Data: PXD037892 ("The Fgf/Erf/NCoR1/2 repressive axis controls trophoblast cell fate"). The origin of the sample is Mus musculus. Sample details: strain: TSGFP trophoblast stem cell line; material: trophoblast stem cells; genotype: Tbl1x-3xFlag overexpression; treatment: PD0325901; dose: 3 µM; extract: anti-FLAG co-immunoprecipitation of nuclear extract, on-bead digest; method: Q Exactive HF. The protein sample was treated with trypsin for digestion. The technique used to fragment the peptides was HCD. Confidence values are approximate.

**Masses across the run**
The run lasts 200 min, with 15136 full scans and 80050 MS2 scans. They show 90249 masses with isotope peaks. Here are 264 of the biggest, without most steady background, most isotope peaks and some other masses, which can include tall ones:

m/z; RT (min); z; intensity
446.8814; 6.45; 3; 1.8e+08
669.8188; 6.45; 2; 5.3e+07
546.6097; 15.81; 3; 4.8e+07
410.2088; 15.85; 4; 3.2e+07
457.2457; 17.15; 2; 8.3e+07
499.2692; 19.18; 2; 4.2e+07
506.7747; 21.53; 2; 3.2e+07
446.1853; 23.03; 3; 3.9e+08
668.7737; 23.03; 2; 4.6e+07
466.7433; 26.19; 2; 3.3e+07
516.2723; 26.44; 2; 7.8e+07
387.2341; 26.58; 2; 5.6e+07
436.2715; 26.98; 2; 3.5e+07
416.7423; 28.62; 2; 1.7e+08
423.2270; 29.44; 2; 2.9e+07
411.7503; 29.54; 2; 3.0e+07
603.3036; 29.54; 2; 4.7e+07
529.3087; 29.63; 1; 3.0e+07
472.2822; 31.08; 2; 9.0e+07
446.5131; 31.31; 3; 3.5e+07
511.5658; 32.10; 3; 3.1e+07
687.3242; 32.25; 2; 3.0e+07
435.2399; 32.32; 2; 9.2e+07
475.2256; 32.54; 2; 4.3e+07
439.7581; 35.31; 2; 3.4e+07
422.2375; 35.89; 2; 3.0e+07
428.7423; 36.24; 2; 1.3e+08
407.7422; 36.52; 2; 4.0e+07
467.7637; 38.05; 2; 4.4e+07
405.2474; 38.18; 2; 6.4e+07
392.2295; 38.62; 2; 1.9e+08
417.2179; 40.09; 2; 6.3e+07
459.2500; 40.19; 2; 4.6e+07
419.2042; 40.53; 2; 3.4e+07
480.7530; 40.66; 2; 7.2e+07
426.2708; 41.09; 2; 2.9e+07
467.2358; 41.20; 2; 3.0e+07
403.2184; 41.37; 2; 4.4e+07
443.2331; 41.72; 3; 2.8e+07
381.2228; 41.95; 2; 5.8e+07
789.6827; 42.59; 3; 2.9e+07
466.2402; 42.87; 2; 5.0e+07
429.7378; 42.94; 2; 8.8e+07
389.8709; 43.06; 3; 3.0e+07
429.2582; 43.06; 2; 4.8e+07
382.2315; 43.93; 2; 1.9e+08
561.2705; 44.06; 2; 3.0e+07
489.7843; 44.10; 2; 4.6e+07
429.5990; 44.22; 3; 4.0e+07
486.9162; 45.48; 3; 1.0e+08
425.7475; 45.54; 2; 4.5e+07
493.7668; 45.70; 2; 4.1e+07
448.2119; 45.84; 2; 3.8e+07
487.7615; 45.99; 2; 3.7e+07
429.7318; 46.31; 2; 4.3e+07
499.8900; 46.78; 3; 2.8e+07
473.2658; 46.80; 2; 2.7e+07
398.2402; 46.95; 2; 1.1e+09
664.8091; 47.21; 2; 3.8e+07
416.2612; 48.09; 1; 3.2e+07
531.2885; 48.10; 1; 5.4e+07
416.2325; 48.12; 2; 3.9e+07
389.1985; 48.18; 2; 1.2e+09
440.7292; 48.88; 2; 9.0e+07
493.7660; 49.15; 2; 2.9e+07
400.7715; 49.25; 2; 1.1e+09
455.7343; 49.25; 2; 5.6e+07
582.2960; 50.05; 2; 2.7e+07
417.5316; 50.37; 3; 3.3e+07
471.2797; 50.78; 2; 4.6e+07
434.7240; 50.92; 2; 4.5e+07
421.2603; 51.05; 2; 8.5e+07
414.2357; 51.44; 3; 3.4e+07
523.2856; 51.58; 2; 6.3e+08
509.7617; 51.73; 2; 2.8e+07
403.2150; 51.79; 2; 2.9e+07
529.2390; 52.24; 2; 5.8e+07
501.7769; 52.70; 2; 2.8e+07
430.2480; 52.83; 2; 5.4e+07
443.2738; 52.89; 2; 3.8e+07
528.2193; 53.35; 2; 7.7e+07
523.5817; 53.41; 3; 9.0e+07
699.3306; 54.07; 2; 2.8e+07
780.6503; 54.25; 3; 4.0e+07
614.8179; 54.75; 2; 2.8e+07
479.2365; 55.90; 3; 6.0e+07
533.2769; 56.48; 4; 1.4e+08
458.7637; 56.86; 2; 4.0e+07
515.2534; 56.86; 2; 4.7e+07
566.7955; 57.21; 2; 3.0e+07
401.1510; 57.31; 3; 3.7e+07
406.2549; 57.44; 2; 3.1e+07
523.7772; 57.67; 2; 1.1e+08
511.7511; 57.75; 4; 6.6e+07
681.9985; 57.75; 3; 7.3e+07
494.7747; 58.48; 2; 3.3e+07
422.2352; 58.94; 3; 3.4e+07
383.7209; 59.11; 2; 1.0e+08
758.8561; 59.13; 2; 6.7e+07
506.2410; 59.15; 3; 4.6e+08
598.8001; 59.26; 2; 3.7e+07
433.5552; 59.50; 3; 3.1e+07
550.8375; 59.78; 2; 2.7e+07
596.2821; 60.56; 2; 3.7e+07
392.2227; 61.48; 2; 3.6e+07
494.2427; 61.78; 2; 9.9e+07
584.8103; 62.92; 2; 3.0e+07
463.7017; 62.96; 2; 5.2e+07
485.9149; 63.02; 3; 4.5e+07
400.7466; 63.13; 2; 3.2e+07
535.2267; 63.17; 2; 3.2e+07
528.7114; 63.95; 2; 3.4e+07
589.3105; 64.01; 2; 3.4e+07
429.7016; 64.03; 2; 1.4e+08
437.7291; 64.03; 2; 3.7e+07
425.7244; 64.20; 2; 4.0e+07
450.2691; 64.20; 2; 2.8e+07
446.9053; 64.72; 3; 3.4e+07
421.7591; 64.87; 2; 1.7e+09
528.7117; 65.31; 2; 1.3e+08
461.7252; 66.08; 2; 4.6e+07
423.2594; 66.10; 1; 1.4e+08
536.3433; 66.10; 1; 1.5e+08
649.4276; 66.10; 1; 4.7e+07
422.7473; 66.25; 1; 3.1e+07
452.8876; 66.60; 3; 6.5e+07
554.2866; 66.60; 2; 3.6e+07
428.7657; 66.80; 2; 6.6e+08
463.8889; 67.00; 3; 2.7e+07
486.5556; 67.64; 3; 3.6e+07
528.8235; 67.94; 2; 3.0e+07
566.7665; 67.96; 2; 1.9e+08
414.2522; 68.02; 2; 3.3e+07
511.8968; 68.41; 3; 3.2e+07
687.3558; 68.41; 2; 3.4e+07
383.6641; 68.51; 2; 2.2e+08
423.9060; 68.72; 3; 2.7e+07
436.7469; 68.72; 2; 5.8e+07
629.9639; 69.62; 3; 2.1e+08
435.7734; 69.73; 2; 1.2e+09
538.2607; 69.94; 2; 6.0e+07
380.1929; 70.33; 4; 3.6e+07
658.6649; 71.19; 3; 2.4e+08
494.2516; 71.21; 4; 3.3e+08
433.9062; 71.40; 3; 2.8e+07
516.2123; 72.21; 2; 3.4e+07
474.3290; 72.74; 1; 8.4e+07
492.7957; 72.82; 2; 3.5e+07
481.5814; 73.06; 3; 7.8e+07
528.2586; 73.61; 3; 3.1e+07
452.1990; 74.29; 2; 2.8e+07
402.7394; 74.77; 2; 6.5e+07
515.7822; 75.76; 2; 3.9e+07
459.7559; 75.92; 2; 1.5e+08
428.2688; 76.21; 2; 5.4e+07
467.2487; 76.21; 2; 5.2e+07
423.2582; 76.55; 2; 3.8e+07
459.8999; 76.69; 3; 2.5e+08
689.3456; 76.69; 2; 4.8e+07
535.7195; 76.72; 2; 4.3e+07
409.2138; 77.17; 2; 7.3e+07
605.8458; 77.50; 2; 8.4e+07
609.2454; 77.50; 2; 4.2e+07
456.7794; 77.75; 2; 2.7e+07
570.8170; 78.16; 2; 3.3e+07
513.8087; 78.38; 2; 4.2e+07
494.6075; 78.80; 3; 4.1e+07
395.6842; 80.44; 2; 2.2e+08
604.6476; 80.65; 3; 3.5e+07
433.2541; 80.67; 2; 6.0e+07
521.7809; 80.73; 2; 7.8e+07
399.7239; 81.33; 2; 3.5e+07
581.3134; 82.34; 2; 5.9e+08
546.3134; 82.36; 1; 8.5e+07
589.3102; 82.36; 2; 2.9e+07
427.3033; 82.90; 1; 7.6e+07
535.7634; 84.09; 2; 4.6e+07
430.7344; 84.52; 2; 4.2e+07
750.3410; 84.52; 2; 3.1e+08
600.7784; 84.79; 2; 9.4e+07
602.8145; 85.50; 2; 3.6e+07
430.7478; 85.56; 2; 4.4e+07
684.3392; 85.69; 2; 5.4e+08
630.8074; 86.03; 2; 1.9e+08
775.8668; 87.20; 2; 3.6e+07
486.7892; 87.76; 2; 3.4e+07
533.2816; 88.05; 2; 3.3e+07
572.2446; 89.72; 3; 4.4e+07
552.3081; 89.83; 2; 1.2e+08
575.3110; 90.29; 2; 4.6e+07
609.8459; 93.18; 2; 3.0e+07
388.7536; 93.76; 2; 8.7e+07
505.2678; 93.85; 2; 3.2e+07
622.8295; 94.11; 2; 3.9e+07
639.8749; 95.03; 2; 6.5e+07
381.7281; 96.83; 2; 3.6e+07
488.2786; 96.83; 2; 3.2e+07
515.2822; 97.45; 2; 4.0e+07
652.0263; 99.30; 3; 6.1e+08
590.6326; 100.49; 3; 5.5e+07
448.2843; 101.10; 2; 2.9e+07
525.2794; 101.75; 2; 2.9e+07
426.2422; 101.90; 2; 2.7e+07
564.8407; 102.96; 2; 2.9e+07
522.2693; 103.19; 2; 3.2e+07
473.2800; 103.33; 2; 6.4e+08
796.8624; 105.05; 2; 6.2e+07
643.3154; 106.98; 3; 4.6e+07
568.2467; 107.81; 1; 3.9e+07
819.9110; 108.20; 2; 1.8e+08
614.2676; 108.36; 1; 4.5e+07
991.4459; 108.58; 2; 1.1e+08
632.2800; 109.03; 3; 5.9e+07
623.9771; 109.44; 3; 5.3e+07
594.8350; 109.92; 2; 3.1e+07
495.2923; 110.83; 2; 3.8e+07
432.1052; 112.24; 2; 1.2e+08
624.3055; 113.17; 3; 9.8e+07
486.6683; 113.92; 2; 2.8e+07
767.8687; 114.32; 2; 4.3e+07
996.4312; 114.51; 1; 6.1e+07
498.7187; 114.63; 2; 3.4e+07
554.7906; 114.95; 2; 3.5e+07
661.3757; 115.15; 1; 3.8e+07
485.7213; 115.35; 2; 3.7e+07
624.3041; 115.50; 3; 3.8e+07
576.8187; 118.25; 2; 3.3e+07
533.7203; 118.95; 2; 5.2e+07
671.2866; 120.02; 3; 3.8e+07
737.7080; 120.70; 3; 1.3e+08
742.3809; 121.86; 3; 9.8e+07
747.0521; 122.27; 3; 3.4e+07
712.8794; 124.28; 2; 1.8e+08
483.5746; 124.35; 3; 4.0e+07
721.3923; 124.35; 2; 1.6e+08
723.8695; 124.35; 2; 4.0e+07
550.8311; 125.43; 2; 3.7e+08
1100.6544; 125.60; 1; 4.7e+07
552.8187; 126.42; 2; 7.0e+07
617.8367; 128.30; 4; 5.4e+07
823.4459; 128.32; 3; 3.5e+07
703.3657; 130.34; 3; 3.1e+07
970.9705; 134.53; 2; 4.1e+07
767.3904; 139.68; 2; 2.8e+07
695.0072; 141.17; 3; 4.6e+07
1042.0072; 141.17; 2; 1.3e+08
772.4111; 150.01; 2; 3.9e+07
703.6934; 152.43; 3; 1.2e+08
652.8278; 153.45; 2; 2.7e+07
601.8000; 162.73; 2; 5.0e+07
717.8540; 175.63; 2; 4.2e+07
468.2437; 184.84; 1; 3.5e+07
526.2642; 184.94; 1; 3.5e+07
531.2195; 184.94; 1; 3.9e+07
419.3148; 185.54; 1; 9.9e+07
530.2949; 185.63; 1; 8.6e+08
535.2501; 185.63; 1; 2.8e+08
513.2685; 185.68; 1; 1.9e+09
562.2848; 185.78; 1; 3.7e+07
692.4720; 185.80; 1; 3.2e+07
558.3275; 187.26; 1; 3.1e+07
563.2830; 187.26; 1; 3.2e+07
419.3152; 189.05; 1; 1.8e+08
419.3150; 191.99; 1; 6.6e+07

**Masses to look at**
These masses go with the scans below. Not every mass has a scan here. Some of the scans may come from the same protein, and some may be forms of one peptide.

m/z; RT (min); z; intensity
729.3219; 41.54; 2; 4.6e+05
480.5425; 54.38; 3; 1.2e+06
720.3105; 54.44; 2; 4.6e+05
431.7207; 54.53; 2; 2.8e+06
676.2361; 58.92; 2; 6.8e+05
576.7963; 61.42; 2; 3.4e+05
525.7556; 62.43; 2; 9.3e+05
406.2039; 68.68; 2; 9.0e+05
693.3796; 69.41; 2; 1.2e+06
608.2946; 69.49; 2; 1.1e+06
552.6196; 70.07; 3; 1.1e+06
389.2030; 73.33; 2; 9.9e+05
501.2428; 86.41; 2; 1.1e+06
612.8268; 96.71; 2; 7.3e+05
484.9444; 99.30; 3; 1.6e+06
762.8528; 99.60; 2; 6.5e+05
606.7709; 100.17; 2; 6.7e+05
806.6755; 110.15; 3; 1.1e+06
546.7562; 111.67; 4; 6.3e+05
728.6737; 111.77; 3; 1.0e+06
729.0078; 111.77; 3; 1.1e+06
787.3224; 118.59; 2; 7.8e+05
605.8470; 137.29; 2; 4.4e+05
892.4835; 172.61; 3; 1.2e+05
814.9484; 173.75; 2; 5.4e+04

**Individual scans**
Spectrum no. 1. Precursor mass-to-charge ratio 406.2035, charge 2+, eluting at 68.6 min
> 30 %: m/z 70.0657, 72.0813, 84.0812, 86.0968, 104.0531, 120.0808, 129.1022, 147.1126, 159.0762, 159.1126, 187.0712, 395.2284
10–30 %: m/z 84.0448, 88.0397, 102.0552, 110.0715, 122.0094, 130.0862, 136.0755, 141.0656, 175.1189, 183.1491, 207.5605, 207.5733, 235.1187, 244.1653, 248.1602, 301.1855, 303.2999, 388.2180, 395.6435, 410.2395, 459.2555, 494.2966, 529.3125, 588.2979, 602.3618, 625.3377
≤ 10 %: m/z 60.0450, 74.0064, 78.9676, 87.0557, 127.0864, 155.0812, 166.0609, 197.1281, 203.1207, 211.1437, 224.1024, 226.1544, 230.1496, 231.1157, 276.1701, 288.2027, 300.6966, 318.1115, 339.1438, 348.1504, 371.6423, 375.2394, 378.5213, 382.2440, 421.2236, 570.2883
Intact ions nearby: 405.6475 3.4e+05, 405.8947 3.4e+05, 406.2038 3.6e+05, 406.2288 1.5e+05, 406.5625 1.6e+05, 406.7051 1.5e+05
Suggested sequence: DAMVFTK
Assignment confidence: 98%
Protein: MORC family CW-type zinc finger protein 3 (Morc3, F7BJB9)
Ion assignments: 72.0813 [Imm-V]; 84.0812 [Imm-K-NH3]; 88.0397 [a1]; 104.0531 [Imm-M]; 120.0808 [Imm-F]; 129.1022 [y1-H2O]; 130.0862 [y1-NH3]; 147.1126 [y1]; 159.0762 [a2]; 187.0712 [b2]; 230.1496 [y2-H2O]; 248.1602 [y2]; 318.1115 [b3]; 395.2284 [y3]; 494.2966 [y4]; 625.3377 [y5]

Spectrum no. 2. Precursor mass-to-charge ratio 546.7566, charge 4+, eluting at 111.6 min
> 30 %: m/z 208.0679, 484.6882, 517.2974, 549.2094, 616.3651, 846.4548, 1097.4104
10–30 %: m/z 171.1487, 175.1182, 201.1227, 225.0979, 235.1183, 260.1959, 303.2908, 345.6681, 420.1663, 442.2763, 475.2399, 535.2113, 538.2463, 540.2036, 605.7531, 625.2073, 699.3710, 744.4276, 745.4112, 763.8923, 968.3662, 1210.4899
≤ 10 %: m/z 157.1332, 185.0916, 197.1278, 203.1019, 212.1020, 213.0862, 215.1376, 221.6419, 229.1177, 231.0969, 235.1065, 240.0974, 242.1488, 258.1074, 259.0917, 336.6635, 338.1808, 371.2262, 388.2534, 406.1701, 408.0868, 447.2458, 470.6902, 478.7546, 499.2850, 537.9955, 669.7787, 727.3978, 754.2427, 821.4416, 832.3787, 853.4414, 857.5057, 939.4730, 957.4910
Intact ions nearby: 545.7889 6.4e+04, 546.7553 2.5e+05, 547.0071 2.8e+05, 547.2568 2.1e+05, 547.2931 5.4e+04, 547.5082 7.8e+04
Suggested sequence: SHIHSQC(mmts)EELQTEVEQLK
Assignment confidence: 99%
Protein: MORC family CW-type zinc finger protein 3 (Morc3, F7BJB9)
Ion assignments: 203.1019 [int(TE-CO)]; 213.0862 [int(TE-H2O)]; 225.0979 [b2]; 229.1177 [b4-H2O++]; 231.0969 [int(TE)]; 240.0974 [int(EQ-H2O)]; 242.1488 [int(LQ)]; 258.1074 [int(EQ)]; 259.0917 [int(EE)]; 260.1959 [y2]; 336.6635 [b6-H2O++]; 338.1808 [b3]; 345.6681 [b6++]; 371.2262 [y3-NH3]; 388.2534 [y3]; 408.0868 [int(C(mmts)EE)]; 420.1663 [b7++]; 447.2458 [a4]; 475.2399 [b4]; 478.7546 [y8-H2O++]; 484.6882 [b8++]; 499.2850 [y4-H2O]; 517.2974 [y4]; 540.2036 [b9-H2O++]; 549.2094 [b9++]; 605.7531 [b10++]; 616.3651 [y5]; 669.7787 [b11++]; 727.3978 [y6-H2O]; 745.4112 [y6]; 846.4548 [y7]; 957.4910 [y8-NH3]; 968.3662 [b8]; 1097.4104 [b9]; 1210.4899 [b10]

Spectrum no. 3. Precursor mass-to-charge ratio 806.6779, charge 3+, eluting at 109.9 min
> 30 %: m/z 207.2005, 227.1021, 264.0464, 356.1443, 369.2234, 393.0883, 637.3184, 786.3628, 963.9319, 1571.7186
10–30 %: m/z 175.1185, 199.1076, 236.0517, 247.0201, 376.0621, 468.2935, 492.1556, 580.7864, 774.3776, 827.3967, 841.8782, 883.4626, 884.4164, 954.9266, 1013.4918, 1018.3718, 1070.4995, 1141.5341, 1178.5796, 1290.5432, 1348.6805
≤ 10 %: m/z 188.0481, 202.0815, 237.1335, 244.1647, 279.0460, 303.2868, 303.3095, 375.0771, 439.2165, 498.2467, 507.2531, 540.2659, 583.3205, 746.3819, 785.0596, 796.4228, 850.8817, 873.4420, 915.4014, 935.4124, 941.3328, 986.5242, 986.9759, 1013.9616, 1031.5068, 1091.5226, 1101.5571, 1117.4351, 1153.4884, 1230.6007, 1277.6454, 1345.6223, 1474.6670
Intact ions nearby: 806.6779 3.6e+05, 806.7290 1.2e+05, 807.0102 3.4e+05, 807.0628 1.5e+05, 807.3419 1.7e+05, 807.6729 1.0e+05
Suggested sequence: NC(mmts)EVPEEPEDEDLVHPTYEK
Assignment confidence: 99%
Protein: MORC family CW-type zinc finger protein 3 (Morc3, F7BJB9)
Ion assignments: 199.1076 [int(PT)]; 227.1021 [int(PE)]; 236.0517 [a2]; 237.1335 [int(VH)]; 247.0201 [b2-NH3]; 264.0464 [b2]; 279.0460 [int(C(mmts)E)]; 356.1443 [int(PEE)]; 375.0771 [b3-H2O]; 376.0621 [b3-NH3]; 393.0883 [b3]; 439.2165 [y3]; 492.1556 [b4]; 540.2659 [y4]; 637.3184 [y5]; 774.3776 [y6]; 786.3628 [y13++]; 841.8782 [y14-H2O++]; 850.8817 [y14++]; 873.4420 [y7]; 915.4014 [y15++]; 954.9266 [y16-H2O++]; 963.9319 [y16++]; 986.5242 [y8]; 1101.5571 [y9]; 1230.6007 [y10]; 1345.6223 [y11]; 1474.6670 [y12]; 1571.7186 [y13]

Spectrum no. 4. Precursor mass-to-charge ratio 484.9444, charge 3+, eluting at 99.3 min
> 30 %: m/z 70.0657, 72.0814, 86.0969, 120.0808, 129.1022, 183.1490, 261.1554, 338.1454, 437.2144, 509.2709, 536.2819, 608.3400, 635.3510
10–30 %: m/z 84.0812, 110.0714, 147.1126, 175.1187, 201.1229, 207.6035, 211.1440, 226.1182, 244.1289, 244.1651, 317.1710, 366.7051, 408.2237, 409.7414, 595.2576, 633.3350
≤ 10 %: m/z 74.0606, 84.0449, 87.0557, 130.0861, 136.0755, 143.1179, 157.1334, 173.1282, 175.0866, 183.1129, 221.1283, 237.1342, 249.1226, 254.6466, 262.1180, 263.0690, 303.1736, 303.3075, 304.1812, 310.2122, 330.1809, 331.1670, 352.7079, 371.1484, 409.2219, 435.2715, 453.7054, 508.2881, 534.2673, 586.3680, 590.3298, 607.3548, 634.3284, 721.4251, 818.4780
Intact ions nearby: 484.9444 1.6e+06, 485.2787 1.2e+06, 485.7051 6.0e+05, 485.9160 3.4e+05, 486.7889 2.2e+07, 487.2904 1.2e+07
Suggested sequence: AEHVVVPIVTFNK
Assignment confidence: 99%
Protein: MORC family CW-type zinc finger protein 3 (Morc3, F7BJB9)
Ion assignments: 70.0657 [Imm-P]; 72.0814 [Imm-V]; 74.0606 [y1++]; 84.0449 [Imm-E-H2O]; 84.0812 [Imm-K-NH3]; 86.0969 [Imm-L/I]; 87.0557 [Imm-N]; 110.0714 [Imm-H]; 120.0808 [Imm-F]; 129.1022 [y1-H2O]; 130.0861 [y1-NH3]; 147.1126 [y1]; 173.1282 [int(VT-CO)]; 183.1129 [int(VT-H2O)]; 183.1490 [int(PI-CO)]; 201.1229 [int(VT)]; 211.1440 [int(PI)]; 221.1283 [int(TF-CO)]; 237.1342 [int(HV)]; 244.1289 [y2-NH3]; 249.1226 [int(TF)]; 261.1554 [y2]; 262.1180 [int(FN)]; 310.2122 [int(VPI)]; 338.1454 [b3]; 366.7051 [b7++]; 408.2237 [y3]; 409.2219 [a4]; 409.7414 [y7++]; 435.2715 [int(HVVV)]; 437.2144 [b4]; 508.2881 [a5]; 509.2709 [y4]; 536.2819 [b5]; 590.3298 [y5-H2O]; 607.3548 [a6]; 608.3400 [y5]; 635.3510 [b6]; 721.4251 [y6]; 818.4780 [y7]

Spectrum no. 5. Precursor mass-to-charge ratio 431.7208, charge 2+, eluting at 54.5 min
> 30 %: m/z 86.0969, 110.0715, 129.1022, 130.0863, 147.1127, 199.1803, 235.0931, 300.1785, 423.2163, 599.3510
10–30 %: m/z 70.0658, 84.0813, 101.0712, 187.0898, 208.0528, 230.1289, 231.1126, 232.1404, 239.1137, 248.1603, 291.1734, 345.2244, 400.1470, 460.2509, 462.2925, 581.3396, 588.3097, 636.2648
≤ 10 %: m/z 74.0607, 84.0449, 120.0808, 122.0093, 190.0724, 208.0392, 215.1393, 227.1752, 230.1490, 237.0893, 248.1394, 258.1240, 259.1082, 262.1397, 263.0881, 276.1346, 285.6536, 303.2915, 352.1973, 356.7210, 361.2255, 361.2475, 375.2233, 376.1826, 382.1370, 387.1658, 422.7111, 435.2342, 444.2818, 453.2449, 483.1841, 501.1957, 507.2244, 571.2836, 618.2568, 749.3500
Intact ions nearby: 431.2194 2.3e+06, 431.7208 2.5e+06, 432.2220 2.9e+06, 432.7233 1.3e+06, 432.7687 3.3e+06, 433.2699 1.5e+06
Suggested sequence: LLEMNDK
Assignment confidence: 99%
Protein: MORC family CW-type zinc finger protein 3 (Morc3, F7BJB9) (or a close relative)
Ion assignments: 84.0449 [Imm-E-H2O]; 84.0813 [Imm-K-NH3]; 86.0969 [Imm-L/I]; 129.1022 [y1-H2O]; 130.0863 [y1-NH3]; 147.1127 [y1]; 199.1803 [a2]; 227.1752 [b2]; 262.1397 [y2]; 376.1826 [y3]; 422.7111 [parent-H2O++]; 507.2244 [y4]; 618.2568 [y5-H2O]; 636.2648 [y5]; 749.3500 [y6]

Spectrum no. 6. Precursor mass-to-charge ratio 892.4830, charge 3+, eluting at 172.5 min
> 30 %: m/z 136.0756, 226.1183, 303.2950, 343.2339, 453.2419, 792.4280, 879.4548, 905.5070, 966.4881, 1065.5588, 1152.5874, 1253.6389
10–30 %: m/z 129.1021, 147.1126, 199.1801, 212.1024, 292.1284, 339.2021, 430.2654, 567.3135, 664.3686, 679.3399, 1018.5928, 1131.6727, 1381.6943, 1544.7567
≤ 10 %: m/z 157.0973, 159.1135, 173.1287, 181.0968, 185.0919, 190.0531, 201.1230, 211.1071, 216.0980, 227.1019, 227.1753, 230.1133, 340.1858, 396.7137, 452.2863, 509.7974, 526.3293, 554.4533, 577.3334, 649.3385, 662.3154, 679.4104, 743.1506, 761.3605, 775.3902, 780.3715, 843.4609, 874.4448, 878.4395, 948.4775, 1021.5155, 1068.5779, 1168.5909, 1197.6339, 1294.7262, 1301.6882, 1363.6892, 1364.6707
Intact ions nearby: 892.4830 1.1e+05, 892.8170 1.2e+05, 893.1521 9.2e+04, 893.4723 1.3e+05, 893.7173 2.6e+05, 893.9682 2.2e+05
Suggested sequence: ILPQINPELLYQTSVSSQSFSPVK
Assignment confidence: 99%
Protein: MORC family CW-type zinc finger protein 3 (Morc3, F7BJB9)
Ion assignments: 129.1021 [y1-H2O]; 136.0756 [Imm-Y]; 147.1126 [y1]; 157.0973 [int(SP-CO)]; 185.0919 [int(SP)]; 199.1801 [a2]; 212.1024 [int(NP)]; 216.0980 [int(SQ)]; 226.1183 [int(PQ)]; 227.1019 [int(PE)]; 227.1753 [b2]; 230.1133 [int(QT)]; 292.1284 [int(YQ)]; 339.2021 [int(LPQ)]; 340.1858 [int(PEL)]; 343.2339 [y3]; 396.7137 [y7++]; 430.2654 [y4]; 452.2863 [b4]; 453.2419 [int(PQIN)]; 577.3334 [y5]; 664.3686 [y6]; 679.3399 [int(PQINPE)]; 679.4104 [b6]; 775.3902 [y7-NH3]; 792.4280 [y7]; 879.4548 [y8]; 905.5070 [b8]; 948.4775 [y9-H2O]; 966.4881 [y9]; 1018.5928 [b9]; 1065.5588 [y10]; 1131.6727 [b10]; 1152.5874 [y11]; 1253.6389 [y12]; 1363.6892 [y13-H2O]; 1364.6707 [y13-NH3]; 1381.6943 [y13]; 1544.7567 [y14]

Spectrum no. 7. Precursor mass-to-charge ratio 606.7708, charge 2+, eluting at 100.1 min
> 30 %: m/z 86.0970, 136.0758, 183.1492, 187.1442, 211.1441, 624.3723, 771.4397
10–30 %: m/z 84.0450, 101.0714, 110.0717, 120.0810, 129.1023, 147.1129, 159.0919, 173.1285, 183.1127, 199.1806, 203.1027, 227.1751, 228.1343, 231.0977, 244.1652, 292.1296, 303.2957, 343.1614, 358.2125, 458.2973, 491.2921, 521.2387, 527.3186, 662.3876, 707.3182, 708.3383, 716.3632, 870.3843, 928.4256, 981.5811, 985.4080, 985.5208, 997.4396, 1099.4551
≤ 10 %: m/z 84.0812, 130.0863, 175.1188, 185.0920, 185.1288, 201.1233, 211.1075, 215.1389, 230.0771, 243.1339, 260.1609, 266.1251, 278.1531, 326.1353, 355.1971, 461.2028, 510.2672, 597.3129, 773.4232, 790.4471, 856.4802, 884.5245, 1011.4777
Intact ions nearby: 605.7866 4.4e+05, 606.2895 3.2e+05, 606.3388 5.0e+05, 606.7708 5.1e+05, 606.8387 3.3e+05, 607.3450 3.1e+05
Suggested sequence: LNDYWNEMK
Assignment confidence: 99%
Protein: MORC family CW-type zinc finger protein 3 (Morc3, F7BJB9)
Ion assignments: 84.0450 [Imm-E-H2O]; 84.0812 [Imm-K-NH3]; 86.0970 [Imm-L/I]; 129.1023 [y1-H2O]; 130.0863 [y1-NH3]; 136.0758 [Imm-Y]; 147.1129 [y1]; 159.0919 [Imm-W]; 211.1075 [b2-NH3]; 228.1343 [b2]; 278.1531 [y2]; 326.1353 [b3-NH3]; 343.1614 [b3]; 521.2387 [y4]; 707.3182 [y5]; 870.3843 [y6]; 985.4080 [y7]; 1099.4551 [y8]
Apparently also in the isolation window: HQSLGGQYGVQGFPTIK, 3+, precursor 606.32. Ions: 266.1251 [b2]; 458.2973 [y4]; 662.3876 [y6]; 708.3383 [b7]; 790.4471 [y7]; 928.4256 [b9]

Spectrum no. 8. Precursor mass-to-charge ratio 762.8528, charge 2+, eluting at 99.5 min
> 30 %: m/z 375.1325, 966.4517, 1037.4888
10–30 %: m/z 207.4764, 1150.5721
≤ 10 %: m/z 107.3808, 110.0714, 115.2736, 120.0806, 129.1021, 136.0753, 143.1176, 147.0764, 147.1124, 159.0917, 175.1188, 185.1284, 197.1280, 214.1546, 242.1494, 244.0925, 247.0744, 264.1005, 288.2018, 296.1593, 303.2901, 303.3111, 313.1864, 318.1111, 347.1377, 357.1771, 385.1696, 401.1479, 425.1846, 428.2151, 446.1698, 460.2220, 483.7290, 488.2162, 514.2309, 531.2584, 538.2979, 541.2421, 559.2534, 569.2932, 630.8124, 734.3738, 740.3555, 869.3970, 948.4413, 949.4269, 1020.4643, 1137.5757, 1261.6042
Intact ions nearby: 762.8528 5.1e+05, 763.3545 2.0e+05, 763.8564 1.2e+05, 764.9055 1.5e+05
Suggested sequence: MDQIAPESDYSLR
Assignment confidence: 99%
Protein: MORC family CW-type zinc finger protein 3 (Morc3, F7BJB9)
Ion assignments: 136.0753 [Imm-Y]; 175.1188 [y1]; 185.1284 [int(IA)]; 214.1546 [int(QI-CO)]; 242.1494 [int(QI)]; 244.0925 [int(DQ)]; 247.0744 [b2]; 288.2018 [y2]; 313.1864 [int(QIA)]; 347.1377 [a3]; 357.1771 [int(DQI)]; 375.1325 [b3]; 385.1696 [int(APES)]; 428.2151 [int(DQIA)]; 460.2220 [a4]; 483.7290 [y8++]; 488.2162 [b4]; 531.2584 [a5]; 538.2979 [y4]; 541.2421 [b5-H2O]; 559.2534 [b5]; 630.8124 [y11-H2O++]; 740.3555 [y6]; 869.3970 [y7]; 948.4413 [y8-H2O]; 949.4269 [y8-NH3]; 966.4517 [y8]; 1020.4643 [y9-NH3]; 1037.4888 [y9]; 1150.5721 [y10]; 1261.6042 [y11-NH3]

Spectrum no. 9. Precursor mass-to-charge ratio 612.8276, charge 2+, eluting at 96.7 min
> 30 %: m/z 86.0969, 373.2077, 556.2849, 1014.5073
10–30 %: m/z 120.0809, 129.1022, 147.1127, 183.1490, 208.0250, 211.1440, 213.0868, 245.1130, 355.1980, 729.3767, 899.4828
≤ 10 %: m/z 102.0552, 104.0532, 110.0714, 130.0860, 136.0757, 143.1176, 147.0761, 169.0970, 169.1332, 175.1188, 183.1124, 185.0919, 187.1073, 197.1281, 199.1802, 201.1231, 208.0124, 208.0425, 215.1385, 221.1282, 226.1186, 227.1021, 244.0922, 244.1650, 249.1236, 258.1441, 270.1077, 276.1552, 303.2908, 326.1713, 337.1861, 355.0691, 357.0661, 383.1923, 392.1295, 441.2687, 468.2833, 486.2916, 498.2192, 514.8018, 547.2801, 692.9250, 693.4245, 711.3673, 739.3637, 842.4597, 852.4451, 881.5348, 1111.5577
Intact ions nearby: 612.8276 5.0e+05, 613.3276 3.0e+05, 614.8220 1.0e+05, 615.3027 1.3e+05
Suggested sequence: LPDGIDQLPEK
Assignment confidence: 99%
Protein: MORC family CW-type zinc finger protein 3 (Morc3, F7BJB9)
Ion assignments: 86.0969 [Imm-L/I]; 102.0552 [Imm-E]; 129.1022 [y1-H2O]; 130.0860 [y1-NH3]; 147.1127 [y1]; 183.1490 [a2]; 185.0919 [int(PD-CO)]; 211.1440 [b2]; 213.0868 [int(PD)]; 227.1021 [int(PE)]; 244.0922 [int(DQ)]; 258.1441 [y2-H2O]; 270.1077 [int(PDG)]; 276.1552 [y2]; 326.1713 [b3]; 355.1980 [y3-H2O]; 373.2077 [y3]; 383.1923 [b4]; 468.2833 [y4-H2O]; 486.2916 [y4]; 498.2192 [int(PDGID)]; 547.2801 [y10-H2O++]; 556.2849 [y10++]; 711.3673 [y6-H2O]; 729.3767 [y6]; 739.3637 [b7]; 842.4597 [y7]; 852.4451 [b8]; 899.4828 [y8]; 1014.5073 [y9]; 1111.5577 [y10]

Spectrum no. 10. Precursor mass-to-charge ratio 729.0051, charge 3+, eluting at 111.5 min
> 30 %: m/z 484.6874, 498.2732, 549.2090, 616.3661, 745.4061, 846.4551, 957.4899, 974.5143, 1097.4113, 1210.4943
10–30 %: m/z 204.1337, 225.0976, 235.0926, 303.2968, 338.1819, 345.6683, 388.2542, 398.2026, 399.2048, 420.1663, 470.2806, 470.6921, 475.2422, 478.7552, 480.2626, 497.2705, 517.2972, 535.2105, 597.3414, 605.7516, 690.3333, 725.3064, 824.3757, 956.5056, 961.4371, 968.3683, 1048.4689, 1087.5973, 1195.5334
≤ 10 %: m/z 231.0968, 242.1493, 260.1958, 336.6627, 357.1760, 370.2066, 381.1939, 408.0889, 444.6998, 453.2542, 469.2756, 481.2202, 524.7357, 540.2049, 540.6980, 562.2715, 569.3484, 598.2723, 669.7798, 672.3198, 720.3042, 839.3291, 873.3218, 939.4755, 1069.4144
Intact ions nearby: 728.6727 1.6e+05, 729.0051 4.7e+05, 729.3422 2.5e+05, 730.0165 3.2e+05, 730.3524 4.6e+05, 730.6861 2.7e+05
Suggested sequence: SHIHSQC(mmts)EELQTEVEQLK as its M+1 isotope
Assignment confidence: 99%
Protein: MORC family CW-type zinc finger protein 3 (Morc3, F7BJB9)
Ion assignments: 225.0976 [b2]; 231.0968 [int(TE)]; 242.1493 [int(LQ)]; 260.1958 [y2]; 336.6627 [b6-H2O++]; 338.1819 [b3]; 345.6683 [b6++]; 357.1760 [int(VEQ)]; 388.2542 [y3]; 408.0889 [int(C(mmts)EE)]; 420.1663 [b7++]; 475.2422 [b4]; 478.7552 [y8-H2O++]; 484.6874 [b8++]; 517.2972 [y4]; 540.2049 [b9-H2O++]; 540.6980 [b9-NH3++]; 549.2090 [b9++]; 562.2715 [b5]; 605.7516 [b10++]; 616.3661 [y5]; 669.7798 [b11++]; 672.3198 [b6-H2O]; 690.3333 [b6]; 720.3042 [b12++]; 745.4061 [y6]; 839.3291 [b7]; 846.4551 [y7]; 956.5056 [y8-H2O]; 957.4899 [y8-NH3]; 968.3683 [b8]; 974.5143 [y8]; 1069.4144 [a9]; 1087.5973 [y9]; 1097.4113 [b9]; 1210.4943 [b10]

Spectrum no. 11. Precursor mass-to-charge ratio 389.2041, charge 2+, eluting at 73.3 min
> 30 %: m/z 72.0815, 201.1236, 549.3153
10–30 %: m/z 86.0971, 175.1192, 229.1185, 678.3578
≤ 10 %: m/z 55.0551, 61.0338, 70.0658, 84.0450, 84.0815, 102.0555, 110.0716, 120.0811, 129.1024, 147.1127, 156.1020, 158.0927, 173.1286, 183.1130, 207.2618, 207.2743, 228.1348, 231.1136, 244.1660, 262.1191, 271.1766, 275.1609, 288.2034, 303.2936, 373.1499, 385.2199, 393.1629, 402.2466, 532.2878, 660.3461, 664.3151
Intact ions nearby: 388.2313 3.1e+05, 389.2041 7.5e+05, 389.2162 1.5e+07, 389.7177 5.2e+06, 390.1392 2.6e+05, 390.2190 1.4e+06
Suggested sequence: LSALC(mmts)PK
Assignment confidence: 98%
Protein: MORC family CW-type zinc finger protein 3 (Morc3, F7BJB9)
Ion assignments: 70.0658 [Imm-P]; 84.0815 [Imm-K-NH3]; 86.0971 [Imm-L/I]; 129.1024 [y1-H2O]; 147.1127 [y1]; 173.1286 [a2]; 183.1130 [b2-H2O]; 201.1236 [b2]; 244.1660 [y2]; 393.1629 [y3]; 664.3151 [y6]

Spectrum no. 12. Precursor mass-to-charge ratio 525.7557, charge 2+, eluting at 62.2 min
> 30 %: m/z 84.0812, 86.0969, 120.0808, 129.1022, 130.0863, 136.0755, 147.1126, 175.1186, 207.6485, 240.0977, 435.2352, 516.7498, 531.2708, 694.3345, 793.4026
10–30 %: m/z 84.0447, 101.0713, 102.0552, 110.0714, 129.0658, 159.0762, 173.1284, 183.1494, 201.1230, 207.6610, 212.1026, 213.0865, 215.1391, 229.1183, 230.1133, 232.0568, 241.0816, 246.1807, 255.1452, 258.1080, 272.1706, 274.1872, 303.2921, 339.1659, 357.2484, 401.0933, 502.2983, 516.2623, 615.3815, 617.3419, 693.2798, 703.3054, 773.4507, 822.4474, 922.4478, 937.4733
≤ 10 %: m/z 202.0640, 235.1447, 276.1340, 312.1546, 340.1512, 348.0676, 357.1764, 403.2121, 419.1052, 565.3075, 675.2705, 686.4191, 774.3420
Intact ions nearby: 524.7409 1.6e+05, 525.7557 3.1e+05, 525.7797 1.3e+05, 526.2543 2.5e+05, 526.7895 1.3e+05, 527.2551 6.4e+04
Suggested sequence: QC(mmts)SALQQVK
Assignment confidence: 99%
Protein: MORC family CW-type zinc finger protein 3 (Morc3, F7BJB9)
Ion assignments: 84.0447 [Imm-Q-NH3]; 84.0812 [Imm-K-NH3]; 86.0969 [Imm-L/I]; 101.0713 [a1]; 129.1022 [y1-H2O]; 130.0863 [y1-NH3]; 147.1126 [y1]; 246.1807 [y2]; 348.0676 [b3-NH3]; 419.1052 [b4-NH3]; 502.2983 [y4]; 516.7498 [parent-H2O++]; 615.3815 [y5]; 686.4191 [y6]; 773.4507 [y7]; 922.4478 [y8]

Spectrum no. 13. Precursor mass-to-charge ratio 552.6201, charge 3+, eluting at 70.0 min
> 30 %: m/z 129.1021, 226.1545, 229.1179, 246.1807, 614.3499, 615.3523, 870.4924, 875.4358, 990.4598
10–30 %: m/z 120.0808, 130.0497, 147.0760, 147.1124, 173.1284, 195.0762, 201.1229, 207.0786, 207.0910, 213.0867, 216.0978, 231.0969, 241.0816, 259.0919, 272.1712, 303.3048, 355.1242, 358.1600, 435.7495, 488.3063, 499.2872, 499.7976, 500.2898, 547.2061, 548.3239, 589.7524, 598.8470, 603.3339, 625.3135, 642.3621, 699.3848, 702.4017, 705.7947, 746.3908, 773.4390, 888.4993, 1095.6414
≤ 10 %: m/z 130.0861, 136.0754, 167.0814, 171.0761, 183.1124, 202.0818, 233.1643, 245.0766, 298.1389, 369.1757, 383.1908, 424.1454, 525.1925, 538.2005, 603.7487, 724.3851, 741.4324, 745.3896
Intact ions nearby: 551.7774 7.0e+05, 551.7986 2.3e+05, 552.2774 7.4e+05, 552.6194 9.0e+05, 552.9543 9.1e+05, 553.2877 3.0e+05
Suggested sequence: EENSTPKPAVDLEVK
Assignment confidence: 99%
Protein: MORC family CW-type zinc finger protein 3 (Morc3, F7BJB9)
Ion assignments: 129.1021 [y1-H2O]; 130.0861 [y1-NH3]; 147.1124 [y1]; 231.0969 [a2]; 241.0816 [b2-H2O]; 246.1807 [y2]; 259.0919 [b2]; 355.1242 [b3-H2O]; 358.1600 [int(DLE)]; 383.1908 [int(PAVD)]; 435.7495 [y8++]; 488.3063 [y4]; 499.7976 [y9++]; 548.3239 [y10++]; 598.8470 [y11++]; 603.3339 [y5]; 625.3135 [int(PAVDLE)]; 642.3621 [y12++]; 699.3848 [y13++]; 702.4017 [y6]; 773.4390 [y7]; 870.4924 [y8]; 1095.6414 [y10]

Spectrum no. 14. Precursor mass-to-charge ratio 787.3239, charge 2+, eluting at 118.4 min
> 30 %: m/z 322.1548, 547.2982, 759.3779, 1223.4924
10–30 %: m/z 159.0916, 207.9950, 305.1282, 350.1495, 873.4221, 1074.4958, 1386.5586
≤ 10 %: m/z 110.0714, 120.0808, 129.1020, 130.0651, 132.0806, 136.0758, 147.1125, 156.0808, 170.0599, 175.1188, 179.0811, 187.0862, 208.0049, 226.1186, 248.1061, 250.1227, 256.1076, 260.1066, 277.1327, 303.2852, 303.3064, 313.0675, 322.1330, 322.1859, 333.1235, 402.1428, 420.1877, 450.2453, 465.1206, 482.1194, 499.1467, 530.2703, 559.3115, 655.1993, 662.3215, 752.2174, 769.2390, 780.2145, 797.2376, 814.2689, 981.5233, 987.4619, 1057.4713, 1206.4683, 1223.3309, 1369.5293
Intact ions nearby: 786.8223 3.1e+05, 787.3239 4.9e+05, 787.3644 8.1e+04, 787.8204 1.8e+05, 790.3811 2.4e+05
Suggested sequence: WYC(mmts)SNNPDPQFR as its M+1 isotope
Assignment confidence: 99%
Protein: MORC family CW-type zinc finger protein 3 (Morc3, F7BJB9)
Ion assignments: 120.0808 [Imm-F]; 136.0758 [Imm-Y]; 159.0916 [Imm-W]; 175.1188 [y1]; 226.1186 [int(PQ)]; 313.0675 [int(YC(mmts))]; 322.1548 [a2]; 322.1859 [y2]; 350.1495 [b2]; 450.2453 [y3]; 465.1206 [int(C(mmts)SNN)]; 499.1467 [b3]; 530.2703 [y4-NH3]; 547.2982 [y4]; 662.3215 [y5]; 759.3779 [y6]; 797.2376 [b6-NH3]; 814.2689 [b6]; 873.4221 [y7]; 987.4619 [y8]; 1057.4713 [y9-NH3]; 1074.4958 [y9]; 1206.4683 [y10-NH3]; 1223.4924 [y10]; 1369.5293 [y11-NH3]; 1386.5586 [y11]

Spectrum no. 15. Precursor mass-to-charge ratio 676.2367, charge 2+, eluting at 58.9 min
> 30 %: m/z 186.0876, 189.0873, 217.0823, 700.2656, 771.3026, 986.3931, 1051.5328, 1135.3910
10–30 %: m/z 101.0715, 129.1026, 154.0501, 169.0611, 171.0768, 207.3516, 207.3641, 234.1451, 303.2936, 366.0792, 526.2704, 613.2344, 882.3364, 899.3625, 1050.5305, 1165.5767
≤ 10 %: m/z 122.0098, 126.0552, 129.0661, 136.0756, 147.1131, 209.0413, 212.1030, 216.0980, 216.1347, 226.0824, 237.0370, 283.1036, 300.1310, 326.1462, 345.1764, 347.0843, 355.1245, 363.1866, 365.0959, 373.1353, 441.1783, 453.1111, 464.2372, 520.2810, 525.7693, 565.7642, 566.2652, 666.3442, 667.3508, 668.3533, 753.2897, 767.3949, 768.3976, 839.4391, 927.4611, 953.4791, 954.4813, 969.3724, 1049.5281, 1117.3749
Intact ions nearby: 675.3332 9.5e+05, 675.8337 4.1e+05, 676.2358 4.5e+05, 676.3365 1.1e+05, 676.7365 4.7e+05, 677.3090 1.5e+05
Suggested sequence: SEC(mmts)SQASC(mmts)TESK
Assignment confidence: 99%
Protein: MORC family CW-type zinc finger protein 3 (Morc3, F7BJB9)
Ion assignments: 101.0715 [Imm-Q]; 129.1026 [y1-H2O]; 147.1131 [y1]; 189.0873 [a2]; 209.0413 [int(C(mmts)S-CO)]; 216.0980 [int(SQ)]; 216.1347 [y2-H2O]; 217.0823 [b2]; 234.1451 [y2]; 237.0370 [int(C(mmts)S)]; 345.1764 [y3-H2O]; 347.0843 [int(C(mmts)SQ-H2O)]; 363.1866 [y3]; 365.0959 [int(C(mmts)SQ)]; 366.0792 [b3]; 441.1783 [y8-H2O++]; 453.1111 [b4]; 464.2372 [y4]; 613.2344 [y5]; 700.2656 [y6]; 753.2897 [y7-H2O]; 771.3026 [y7]; 882.3364 [y8-NH3]; 899.3625 [y8]; 969.3724 [y9-NH3]; 986.3931 [y9]; 1117.3749 [y10-H2O]; 1135.3910 [y10]
Apparently also in the isolation window: GQNPNATFGEVSK, 2+, precursor 674.83. Ions: 186.0876 [b2]; 300.1310 [b3]; 666.3442 [y6]; 767.3949 [y7]; 1049.5281 [y10]

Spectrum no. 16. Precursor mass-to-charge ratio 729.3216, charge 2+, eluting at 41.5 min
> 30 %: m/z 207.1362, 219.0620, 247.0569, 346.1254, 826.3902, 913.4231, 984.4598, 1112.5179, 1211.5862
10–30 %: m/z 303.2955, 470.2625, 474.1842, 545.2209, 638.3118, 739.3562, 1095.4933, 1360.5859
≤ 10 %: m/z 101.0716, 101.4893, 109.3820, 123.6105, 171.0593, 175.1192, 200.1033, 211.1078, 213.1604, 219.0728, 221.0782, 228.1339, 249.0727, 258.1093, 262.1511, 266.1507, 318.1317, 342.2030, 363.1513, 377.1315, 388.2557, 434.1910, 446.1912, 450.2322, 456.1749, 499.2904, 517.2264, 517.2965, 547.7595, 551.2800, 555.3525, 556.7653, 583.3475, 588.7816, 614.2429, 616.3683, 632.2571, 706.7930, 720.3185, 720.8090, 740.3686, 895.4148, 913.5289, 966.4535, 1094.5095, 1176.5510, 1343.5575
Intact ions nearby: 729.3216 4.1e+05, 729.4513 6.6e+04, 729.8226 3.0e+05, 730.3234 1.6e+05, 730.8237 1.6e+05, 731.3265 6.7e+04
Suggested sequence: PC(mmts)VQASSTSTSTSR
Assignment confidence: 99%
Protein: MORC family CW-type zinc finger protein 3 (Morc3, F7BJB9)
Ion assignments: 101.0716 [Imm-Q]; 175.1192 [y1]; 200.1033 [int(QA)]; 219.0620 [a2]; 221.0782 [int(C(mmts)V-CO)]; 228.1339 [int(VQ)]; 247.0569 [b2]; 249.0727 [int(C(mmts)V)]; 262.1511 [y2]; 318.1317 [a3]; 346.1254 [b3]; 363.1513 [int(SSTS)]; 377.1315 [int(C(mmts)VQ)]; 446.1912 [a4]; 450.2322 [y4]; 456.1749 [b4-H2O]; 474.1842 [b4]; 517.2264 [a5]; 545.2209 [b5]; 547.7595 [y11-H2O++]; 551.2800 [y5]; 556.7653 [y11++]; 614.2429 [b6-H2O]; 632.2571 [b6]; 638.3118 [y6]; 720.3185 [parent-H2O++]; 720.8090 [parent-NH3++]; 739.3562 [y7]; 826.3902 [y8]; 895.4148 [y9-H2O]; 913.4231 [y9]; 966.4535 [y10-H2O]; 984.4598 [y10]; 1094.5095 [y11-H2O]; 1095.4933 [y11-NH3]; 1112.5179 [y11]; 1211.5862 [y12]; 1343.5575 [y13-NH3]; 1360.5859 [y13]

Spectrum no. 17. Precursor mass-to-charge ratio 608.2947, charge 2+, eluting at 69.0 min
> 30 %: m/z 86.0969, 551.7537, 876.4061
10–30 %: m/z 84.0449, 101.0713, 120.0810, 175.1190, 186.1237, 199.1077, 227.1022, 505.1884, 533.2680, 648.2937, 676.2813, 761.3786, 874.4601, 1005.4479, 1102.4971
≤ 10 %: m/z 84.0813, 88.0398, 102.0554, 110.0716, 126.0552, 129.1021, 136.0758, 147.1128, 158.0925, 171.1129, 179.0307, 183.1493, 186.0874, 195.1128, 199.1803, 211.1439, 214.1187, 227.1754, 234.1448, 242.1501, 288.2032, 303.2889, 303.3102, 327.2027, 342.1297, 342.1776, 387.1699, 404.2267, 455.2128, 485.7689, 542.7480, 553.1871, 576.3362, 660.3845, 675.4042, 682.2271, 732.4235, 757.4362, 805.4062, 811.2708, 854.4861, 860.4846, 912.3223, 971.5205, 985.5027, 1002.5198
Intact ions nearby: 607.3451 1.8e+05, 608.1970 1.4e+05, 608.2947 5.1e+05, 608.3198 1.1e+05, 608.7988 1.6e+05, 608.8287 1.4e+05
Suggested sequence: IPEDLDETAGR
Assignment confidence: 99%
Protein: MORC family CW-type zinc finger protein 3 (Morc3, F7BJB9)
Ion assignments: 84.0449 [Imm-E-H2O]; 86.0969 [Imm-L/I]; 88.0398 [Imm-D]; 102.0554 [Imm-E]; 158.0925 [y1-NH3]; 175.1190 [y1]; 183.1493 [a2]; 199.1077 [int(PE-CO)]; 211.1439 [b2]; 227.1022 [int(PE)]; 342.1297 [int(PED)]; 404.2267 [y4]; 455.2128 [b4]; 533.2680 [y5]; 542.7480 [y10-H2O++]; 551.7537 [y10++]; 648.2937 [y6]; 761.3786 [y7]; 876.4061 [y8]; 1005.4479 [y9]; 1102.4971 [y10]
Apparently also in the isolation window: LLQQGVGTASIK, 2+, precursor 607.86. Ions: 147.1128 [y1]; 227.1754 [b2]; 576.3362 [y6]; 675.4042 [y7]; 732.4235 [y8]; 860.4846 [y9]

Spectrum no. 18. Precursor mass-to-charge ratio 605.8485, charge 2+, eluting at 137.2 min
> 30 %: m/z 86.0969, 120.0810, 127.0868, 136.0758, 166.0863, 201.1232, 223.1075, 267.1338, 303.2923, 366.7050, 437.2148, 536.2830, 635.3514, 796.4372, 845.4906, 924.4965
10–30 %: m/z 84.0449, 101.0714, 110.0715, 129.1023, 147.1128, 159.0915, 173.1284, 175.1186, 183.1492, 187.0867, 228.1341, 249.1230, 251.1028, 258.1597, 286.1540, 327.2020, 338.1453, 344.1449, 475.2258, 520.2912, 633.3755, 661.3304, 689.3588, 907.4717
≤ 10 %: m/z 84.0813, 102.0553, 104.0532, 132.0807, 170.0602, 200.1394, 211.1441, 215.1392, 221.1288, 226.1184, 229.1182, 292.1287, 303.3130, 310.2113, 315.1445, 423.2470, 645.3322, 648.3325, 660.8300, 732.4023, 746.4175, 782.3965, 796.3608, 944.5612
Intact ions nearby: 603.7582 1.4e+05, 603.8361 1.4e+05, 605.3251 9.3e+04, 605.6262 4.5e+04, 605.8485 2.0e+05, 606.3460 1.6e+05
Relative to scan 4, the neutral mass is about 242.13 Da lighter. The peaks in common include that scan's b3, b4, b5, b6 and b7++. Moved by the same mass: that scan's y4 to 267.1338 (y2 here).
Suggested sequence: AEHVVVPIVTF
Assignment confidence: 90%
Protein: MORC family CW-type zinc finger protein 3 (Morc3, F7BJB9)
Ion assignments: 84.0449 [Imm-E-H2O]; 86.0969 [Imm-L/I]; 102.0553 [Imm-E]; 110.0715 [Imm-H]; 120.0810 [Imm-F]; 166.0863 [y1]; 173.1284 [int(VT-CO)]; 183.1492 [int(PI-CO)]; 201.1232 [int(VT)]; 211.1441 [int(PI)]; 249.1230 [y2-H2O]; 267.1338 [y2]; 310.2113 [int(VPI)]; 338.1453 [b3]; 366.7050 [b7++]; 423.2470 [b8++]; 437.2148 [b4]; 536.2830 [b5]; 635.3514 [b6]; 732.4023 [b7]; 845.4906 [b8]; 944.5612 [b9]

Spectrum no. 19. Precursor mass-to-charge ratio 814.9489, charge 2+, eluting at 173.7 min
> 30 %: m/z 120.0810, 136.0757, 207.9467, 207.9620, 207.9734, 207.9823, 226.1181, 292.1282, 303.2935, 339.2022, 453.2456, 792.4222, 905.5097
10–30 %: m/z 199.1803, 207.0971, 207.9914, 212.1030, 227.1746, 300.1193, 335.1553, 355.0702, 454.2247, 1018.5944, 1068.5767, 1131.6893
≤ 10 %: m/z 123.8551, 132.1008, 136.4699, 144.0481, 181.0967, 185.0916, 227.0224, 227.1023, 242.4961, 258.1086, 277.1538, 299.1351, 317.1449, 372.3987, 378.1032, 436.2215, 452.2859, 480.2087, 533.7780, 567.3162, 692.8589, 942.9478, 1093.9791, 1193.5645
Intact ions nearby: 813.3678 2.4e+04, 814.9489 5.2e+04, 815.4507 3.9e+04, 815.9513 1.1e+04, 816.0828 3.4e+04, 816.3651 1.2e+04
Compared with scan 6, this peptide measures about 1046.54 Da lighter. Shared peaks include scan 6's b2, b4, b8 and b9. Moved by the same mass: that scan's y12 to 207.0971 (y2 here), y13 to 335.1553 (y3 here).
Suggested sequence: ILPQINPELLYQTS
Assignment confidence: 99%
Protein: MORC family CW-type zinc finger protein 3 (Morc3, F7BJB9)
Ion assignments: 136.0757 [Imm-Y]; 199.1803 [a2]; 207.0971 [y2]; 227.1746 [b2]; 317.1449 [y3-H2O]; 335.1553 [y3]; 339.2022 [int(LPQ)]; 452.2859 [b4]; 453.2456 [int(PQIN)]; 480.2087 [y4-H2O]; 905.5097 [b8]; 1018.5944 [b9]

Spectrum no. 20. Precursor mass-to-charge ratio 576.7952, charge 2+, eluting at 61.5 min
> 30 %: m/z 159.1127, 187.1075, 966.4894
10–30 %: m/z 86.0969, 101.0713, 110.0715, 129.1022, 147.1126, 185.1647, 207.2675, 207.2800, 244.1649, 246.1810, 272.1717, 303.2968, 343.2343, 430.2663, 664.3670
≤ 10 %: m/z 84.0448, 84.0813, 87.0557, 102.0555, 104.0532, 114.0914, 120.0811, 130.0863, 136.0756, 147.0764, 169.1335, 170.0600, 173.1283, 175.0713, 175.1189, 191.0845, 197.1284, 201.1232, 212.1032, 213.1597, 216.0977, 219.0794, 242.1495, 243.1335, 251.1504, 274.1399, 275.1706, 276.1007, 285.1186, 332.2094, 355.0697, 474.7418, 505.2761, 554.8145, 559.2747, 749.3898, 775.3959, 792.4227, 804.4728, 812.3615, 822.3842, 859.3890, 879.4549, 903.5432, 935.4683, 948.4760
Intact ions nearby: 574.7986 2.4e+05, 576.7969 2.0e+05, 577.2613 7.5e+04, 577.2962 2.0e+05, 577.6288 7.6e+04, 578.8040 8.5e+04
Relative to scan 6, this peptide measures about 1522.85 Da lighter. The peaks in common include that scan's y1, y3, y4, y6, y7, y8 and y9.
Suggested sequence: SVSSQSFSPVK
Assignment confidence: 99%
Protein: MORC family CW-type zinc finger protein 3 (Morc3, F7BJB9)
Ion assignments: 84.0448 [Imm-Q-NH3]; 84.0813 [Imm-K-NH3]; 101.0713 [Imm-Q]; 120.0811 [Imm-F]; 129.1022 [y1-H2O]; 130.0863 [y1-NH3]; 147.0764 [int(SS-CO)]; 147.1126 [y1]; 159.1127 [a2]; 169.1335 [int(PV-CO)]; 175.0713 [int(SS)]; 187.1075 [b2]; 197.1284 [int(PV)]; 216.0977 [int(SQ)]; 246.1810 [y2]; 274.1399 [b3]; 343.2343 [y3]; 430.2663 [y4]; 474.7418 [y9-H2O++]; 664.3670 [y6]; 775.3959 [y7-NH3]; 792.4227 [y7]; 879.4549 [y8]; 948.4760 [y9-H2O]; 966.4894 [y9]

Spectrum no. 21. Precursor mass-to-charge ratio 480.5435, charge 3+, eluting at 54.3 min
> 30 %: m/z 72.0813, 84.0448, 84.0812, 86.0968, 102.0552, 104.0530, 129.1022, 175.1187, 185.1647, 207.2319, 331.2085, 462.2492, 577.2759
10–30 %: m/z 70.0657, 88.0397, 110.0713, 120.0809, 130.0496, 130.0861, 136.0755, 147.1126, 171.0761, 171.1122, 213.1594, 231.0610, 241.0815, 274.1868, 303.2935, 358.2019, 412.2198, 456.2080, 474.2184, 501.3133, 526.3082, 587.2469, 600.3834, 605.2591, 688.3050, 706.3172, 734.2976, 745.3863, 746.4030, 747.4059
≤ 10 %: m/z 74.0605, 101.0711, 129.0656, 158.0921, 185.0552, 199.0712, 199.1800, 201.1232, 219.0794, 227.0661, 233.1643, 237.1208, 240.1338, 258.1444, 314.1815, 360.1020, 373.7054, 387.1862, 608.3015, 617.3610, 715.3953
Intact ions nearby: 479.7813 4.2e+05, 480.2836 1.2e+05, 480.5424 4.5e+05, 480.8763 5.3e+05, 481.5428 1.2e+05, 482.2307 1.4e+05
Suggested sequence: KEESMEEDMGVR
Assignment confidence: 99%
Protein: MORC family CW-type zinc finger protein 3 (Morc3, F7BJB9)
Ion assignments: 72.0813 [Imm-V]; 84.0448 [Imm-E-H2O]; 84.0812 [Imm-K-NH3]; 88.0397 [Imm-D]; 102.0552 [Imm-E]; 104.0530 [Imm-M]; 158.0921 [y1-NH3]; 175.1187 [y1]; 240.1338 [b2-H2O]; 258.1444 [b2]; 274.1868 [y2]; 314.1815 [y3-NH3]; 331.2085 [y3]; 387.1862 [b3]; 456.2080 [b4-H2O]; 462.2492 [y4]; 474.2184 [b4]; 577.2759 [y5]; 587.2469 [b5-H2O]; 605.2591 [b5]; 688.3050 [y6-H2O]; 706.3172 [y6]; 734.2976 [b6]

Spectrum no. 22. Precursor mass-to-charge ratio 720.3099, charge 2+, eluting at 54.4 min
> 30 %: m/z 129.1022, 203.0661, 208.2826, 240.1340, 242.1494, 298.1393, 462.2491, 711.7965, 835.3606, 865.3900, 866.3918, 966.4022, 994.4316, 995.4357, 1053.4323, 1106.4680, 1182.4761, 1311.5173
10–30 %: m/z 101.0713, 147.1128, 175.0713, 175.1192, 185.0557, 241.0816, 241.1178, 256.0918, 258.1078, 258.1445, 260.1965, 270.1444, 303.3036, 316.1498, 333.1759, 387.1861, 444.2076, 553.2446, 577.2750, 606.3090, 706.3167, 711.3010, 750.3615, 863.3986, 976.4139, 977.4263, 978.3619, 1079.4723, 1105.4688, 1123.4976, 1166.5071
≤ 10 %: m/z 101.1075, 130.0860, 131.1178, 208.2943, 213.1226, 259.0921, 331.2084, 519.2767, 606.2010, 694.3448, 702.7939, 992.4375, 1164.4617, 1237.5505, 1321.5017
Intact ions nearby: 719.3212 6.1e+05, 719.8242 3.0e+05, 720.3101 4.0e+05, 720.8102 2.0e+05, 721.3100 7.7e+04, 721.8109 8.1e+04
The same neutral mass as scan 21, at another charge and at about the same time. Shared peaks include scan 21's b2, b3, y1, y3, y4, y5 and y6.
Suggested sequence: KEESMEEDMGVR
Assignment confidence: 99%
Protein: MORC family CW-type zinc finger protein 3 (Morc3, F7BJB9)
Ion assignments: 101.1075 [a1]; 175.1192 [y1]; 240.1340 [b2-H2O]; 241.1178 [b2-NH3]; 258.1445 [b2]; 331.2084 [y3]; 387.1861 [b3]; 462.2491 [y4]; 577.2750 [y5]; 706.3167 [y6]; 711.3010 [parent-H2O++]; 711.7965 [parent-NH3++]; 835.3606 [y7]; 966.4022 [y8]; 978.3619 [b8]; 1053.4323 [y9]; 1164.4617 [y10-H2O]; 1182.4761 [y10]; 1311.5173 [y11]

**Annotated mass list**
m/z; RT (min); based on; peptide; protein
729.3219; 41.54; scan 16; PC(mmts)VQASSTSTSTSR; Morc3
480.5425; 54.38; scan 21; KEESMEEDMGVR; Morc3
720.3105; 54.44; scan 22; KEESMEEDMGVR; Morc3
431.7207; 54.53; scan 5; LLEMNDK; Morc3 (or a close relative)
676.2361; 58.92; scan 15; SEC(mmts)SQASC(mmts)TESK; Morc3
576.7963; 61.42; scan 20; SVSSQSFSPVK; Morc3
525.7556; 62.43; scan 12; QC(mmts)SALQQVK; Morc3
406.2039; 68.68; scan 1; DAMVFTK; Morc3
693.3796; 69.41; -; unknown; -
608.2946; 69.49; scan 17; IPEDLDETAGR; Morc3
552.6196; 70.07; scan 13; EENSTPKPAVDLEVK; Morc3
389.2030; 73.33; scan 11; LSALC(mmts)PK; Morc3
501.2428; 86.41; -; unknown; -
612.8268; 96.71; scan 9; LPDGIDQLPEK; Morc3
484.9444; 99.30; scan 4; AEHVVVPIVTFNK; Morc3
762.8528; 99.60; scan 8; MDQIAPESDYSLR; Morc3
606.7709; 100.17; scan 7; LNDYWNEMK; Morc3
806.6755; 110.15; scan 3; NC(mmts)EVPEEPEDEDLVHPTYEK; Morc3
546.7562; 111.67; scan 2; SHIHSQC(mmts)EELQTEVEQLK; Morc3
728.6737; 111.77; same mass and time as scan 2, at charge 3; SHIHSQC(mmts)EELQTEVEQLK; Morc3
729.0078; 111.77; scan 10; SHIHSQC(mmts)EELQTEVEQLK as its M+1 isotope; Morc3
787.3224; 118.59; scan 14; WYC(mmts)SNNPDPQFR as its M+1 isotope; Morc3
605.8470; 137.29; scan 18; AEHVVVPIVTF; Morc3
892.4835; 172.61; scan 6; ILPQINPELLYQTSVSSQSFSPVK; Morc3
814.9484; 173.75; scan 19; ILPQINPELLYQTS; Morc3

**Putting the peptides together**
- Scans 1, 2, 3, 4, 5, 6, 7, 8, 9, 10, 11, 12, 13, 14, 15, 16, 17, 18, 19, 20, 21 and 22: 20 peptides of MORC family CW-type zinc finger protein 3 (Morc3, F7BJB9). These scans cover residues 11-17, 114-120, 140-152, 221-231, 240-252, 378-386, 422-464, 485-508, 584-598, 625-638, 658-669, 734-740, 789-809 and 848-865 of its 942 residues. 1 of the peptides could also come from a close relative.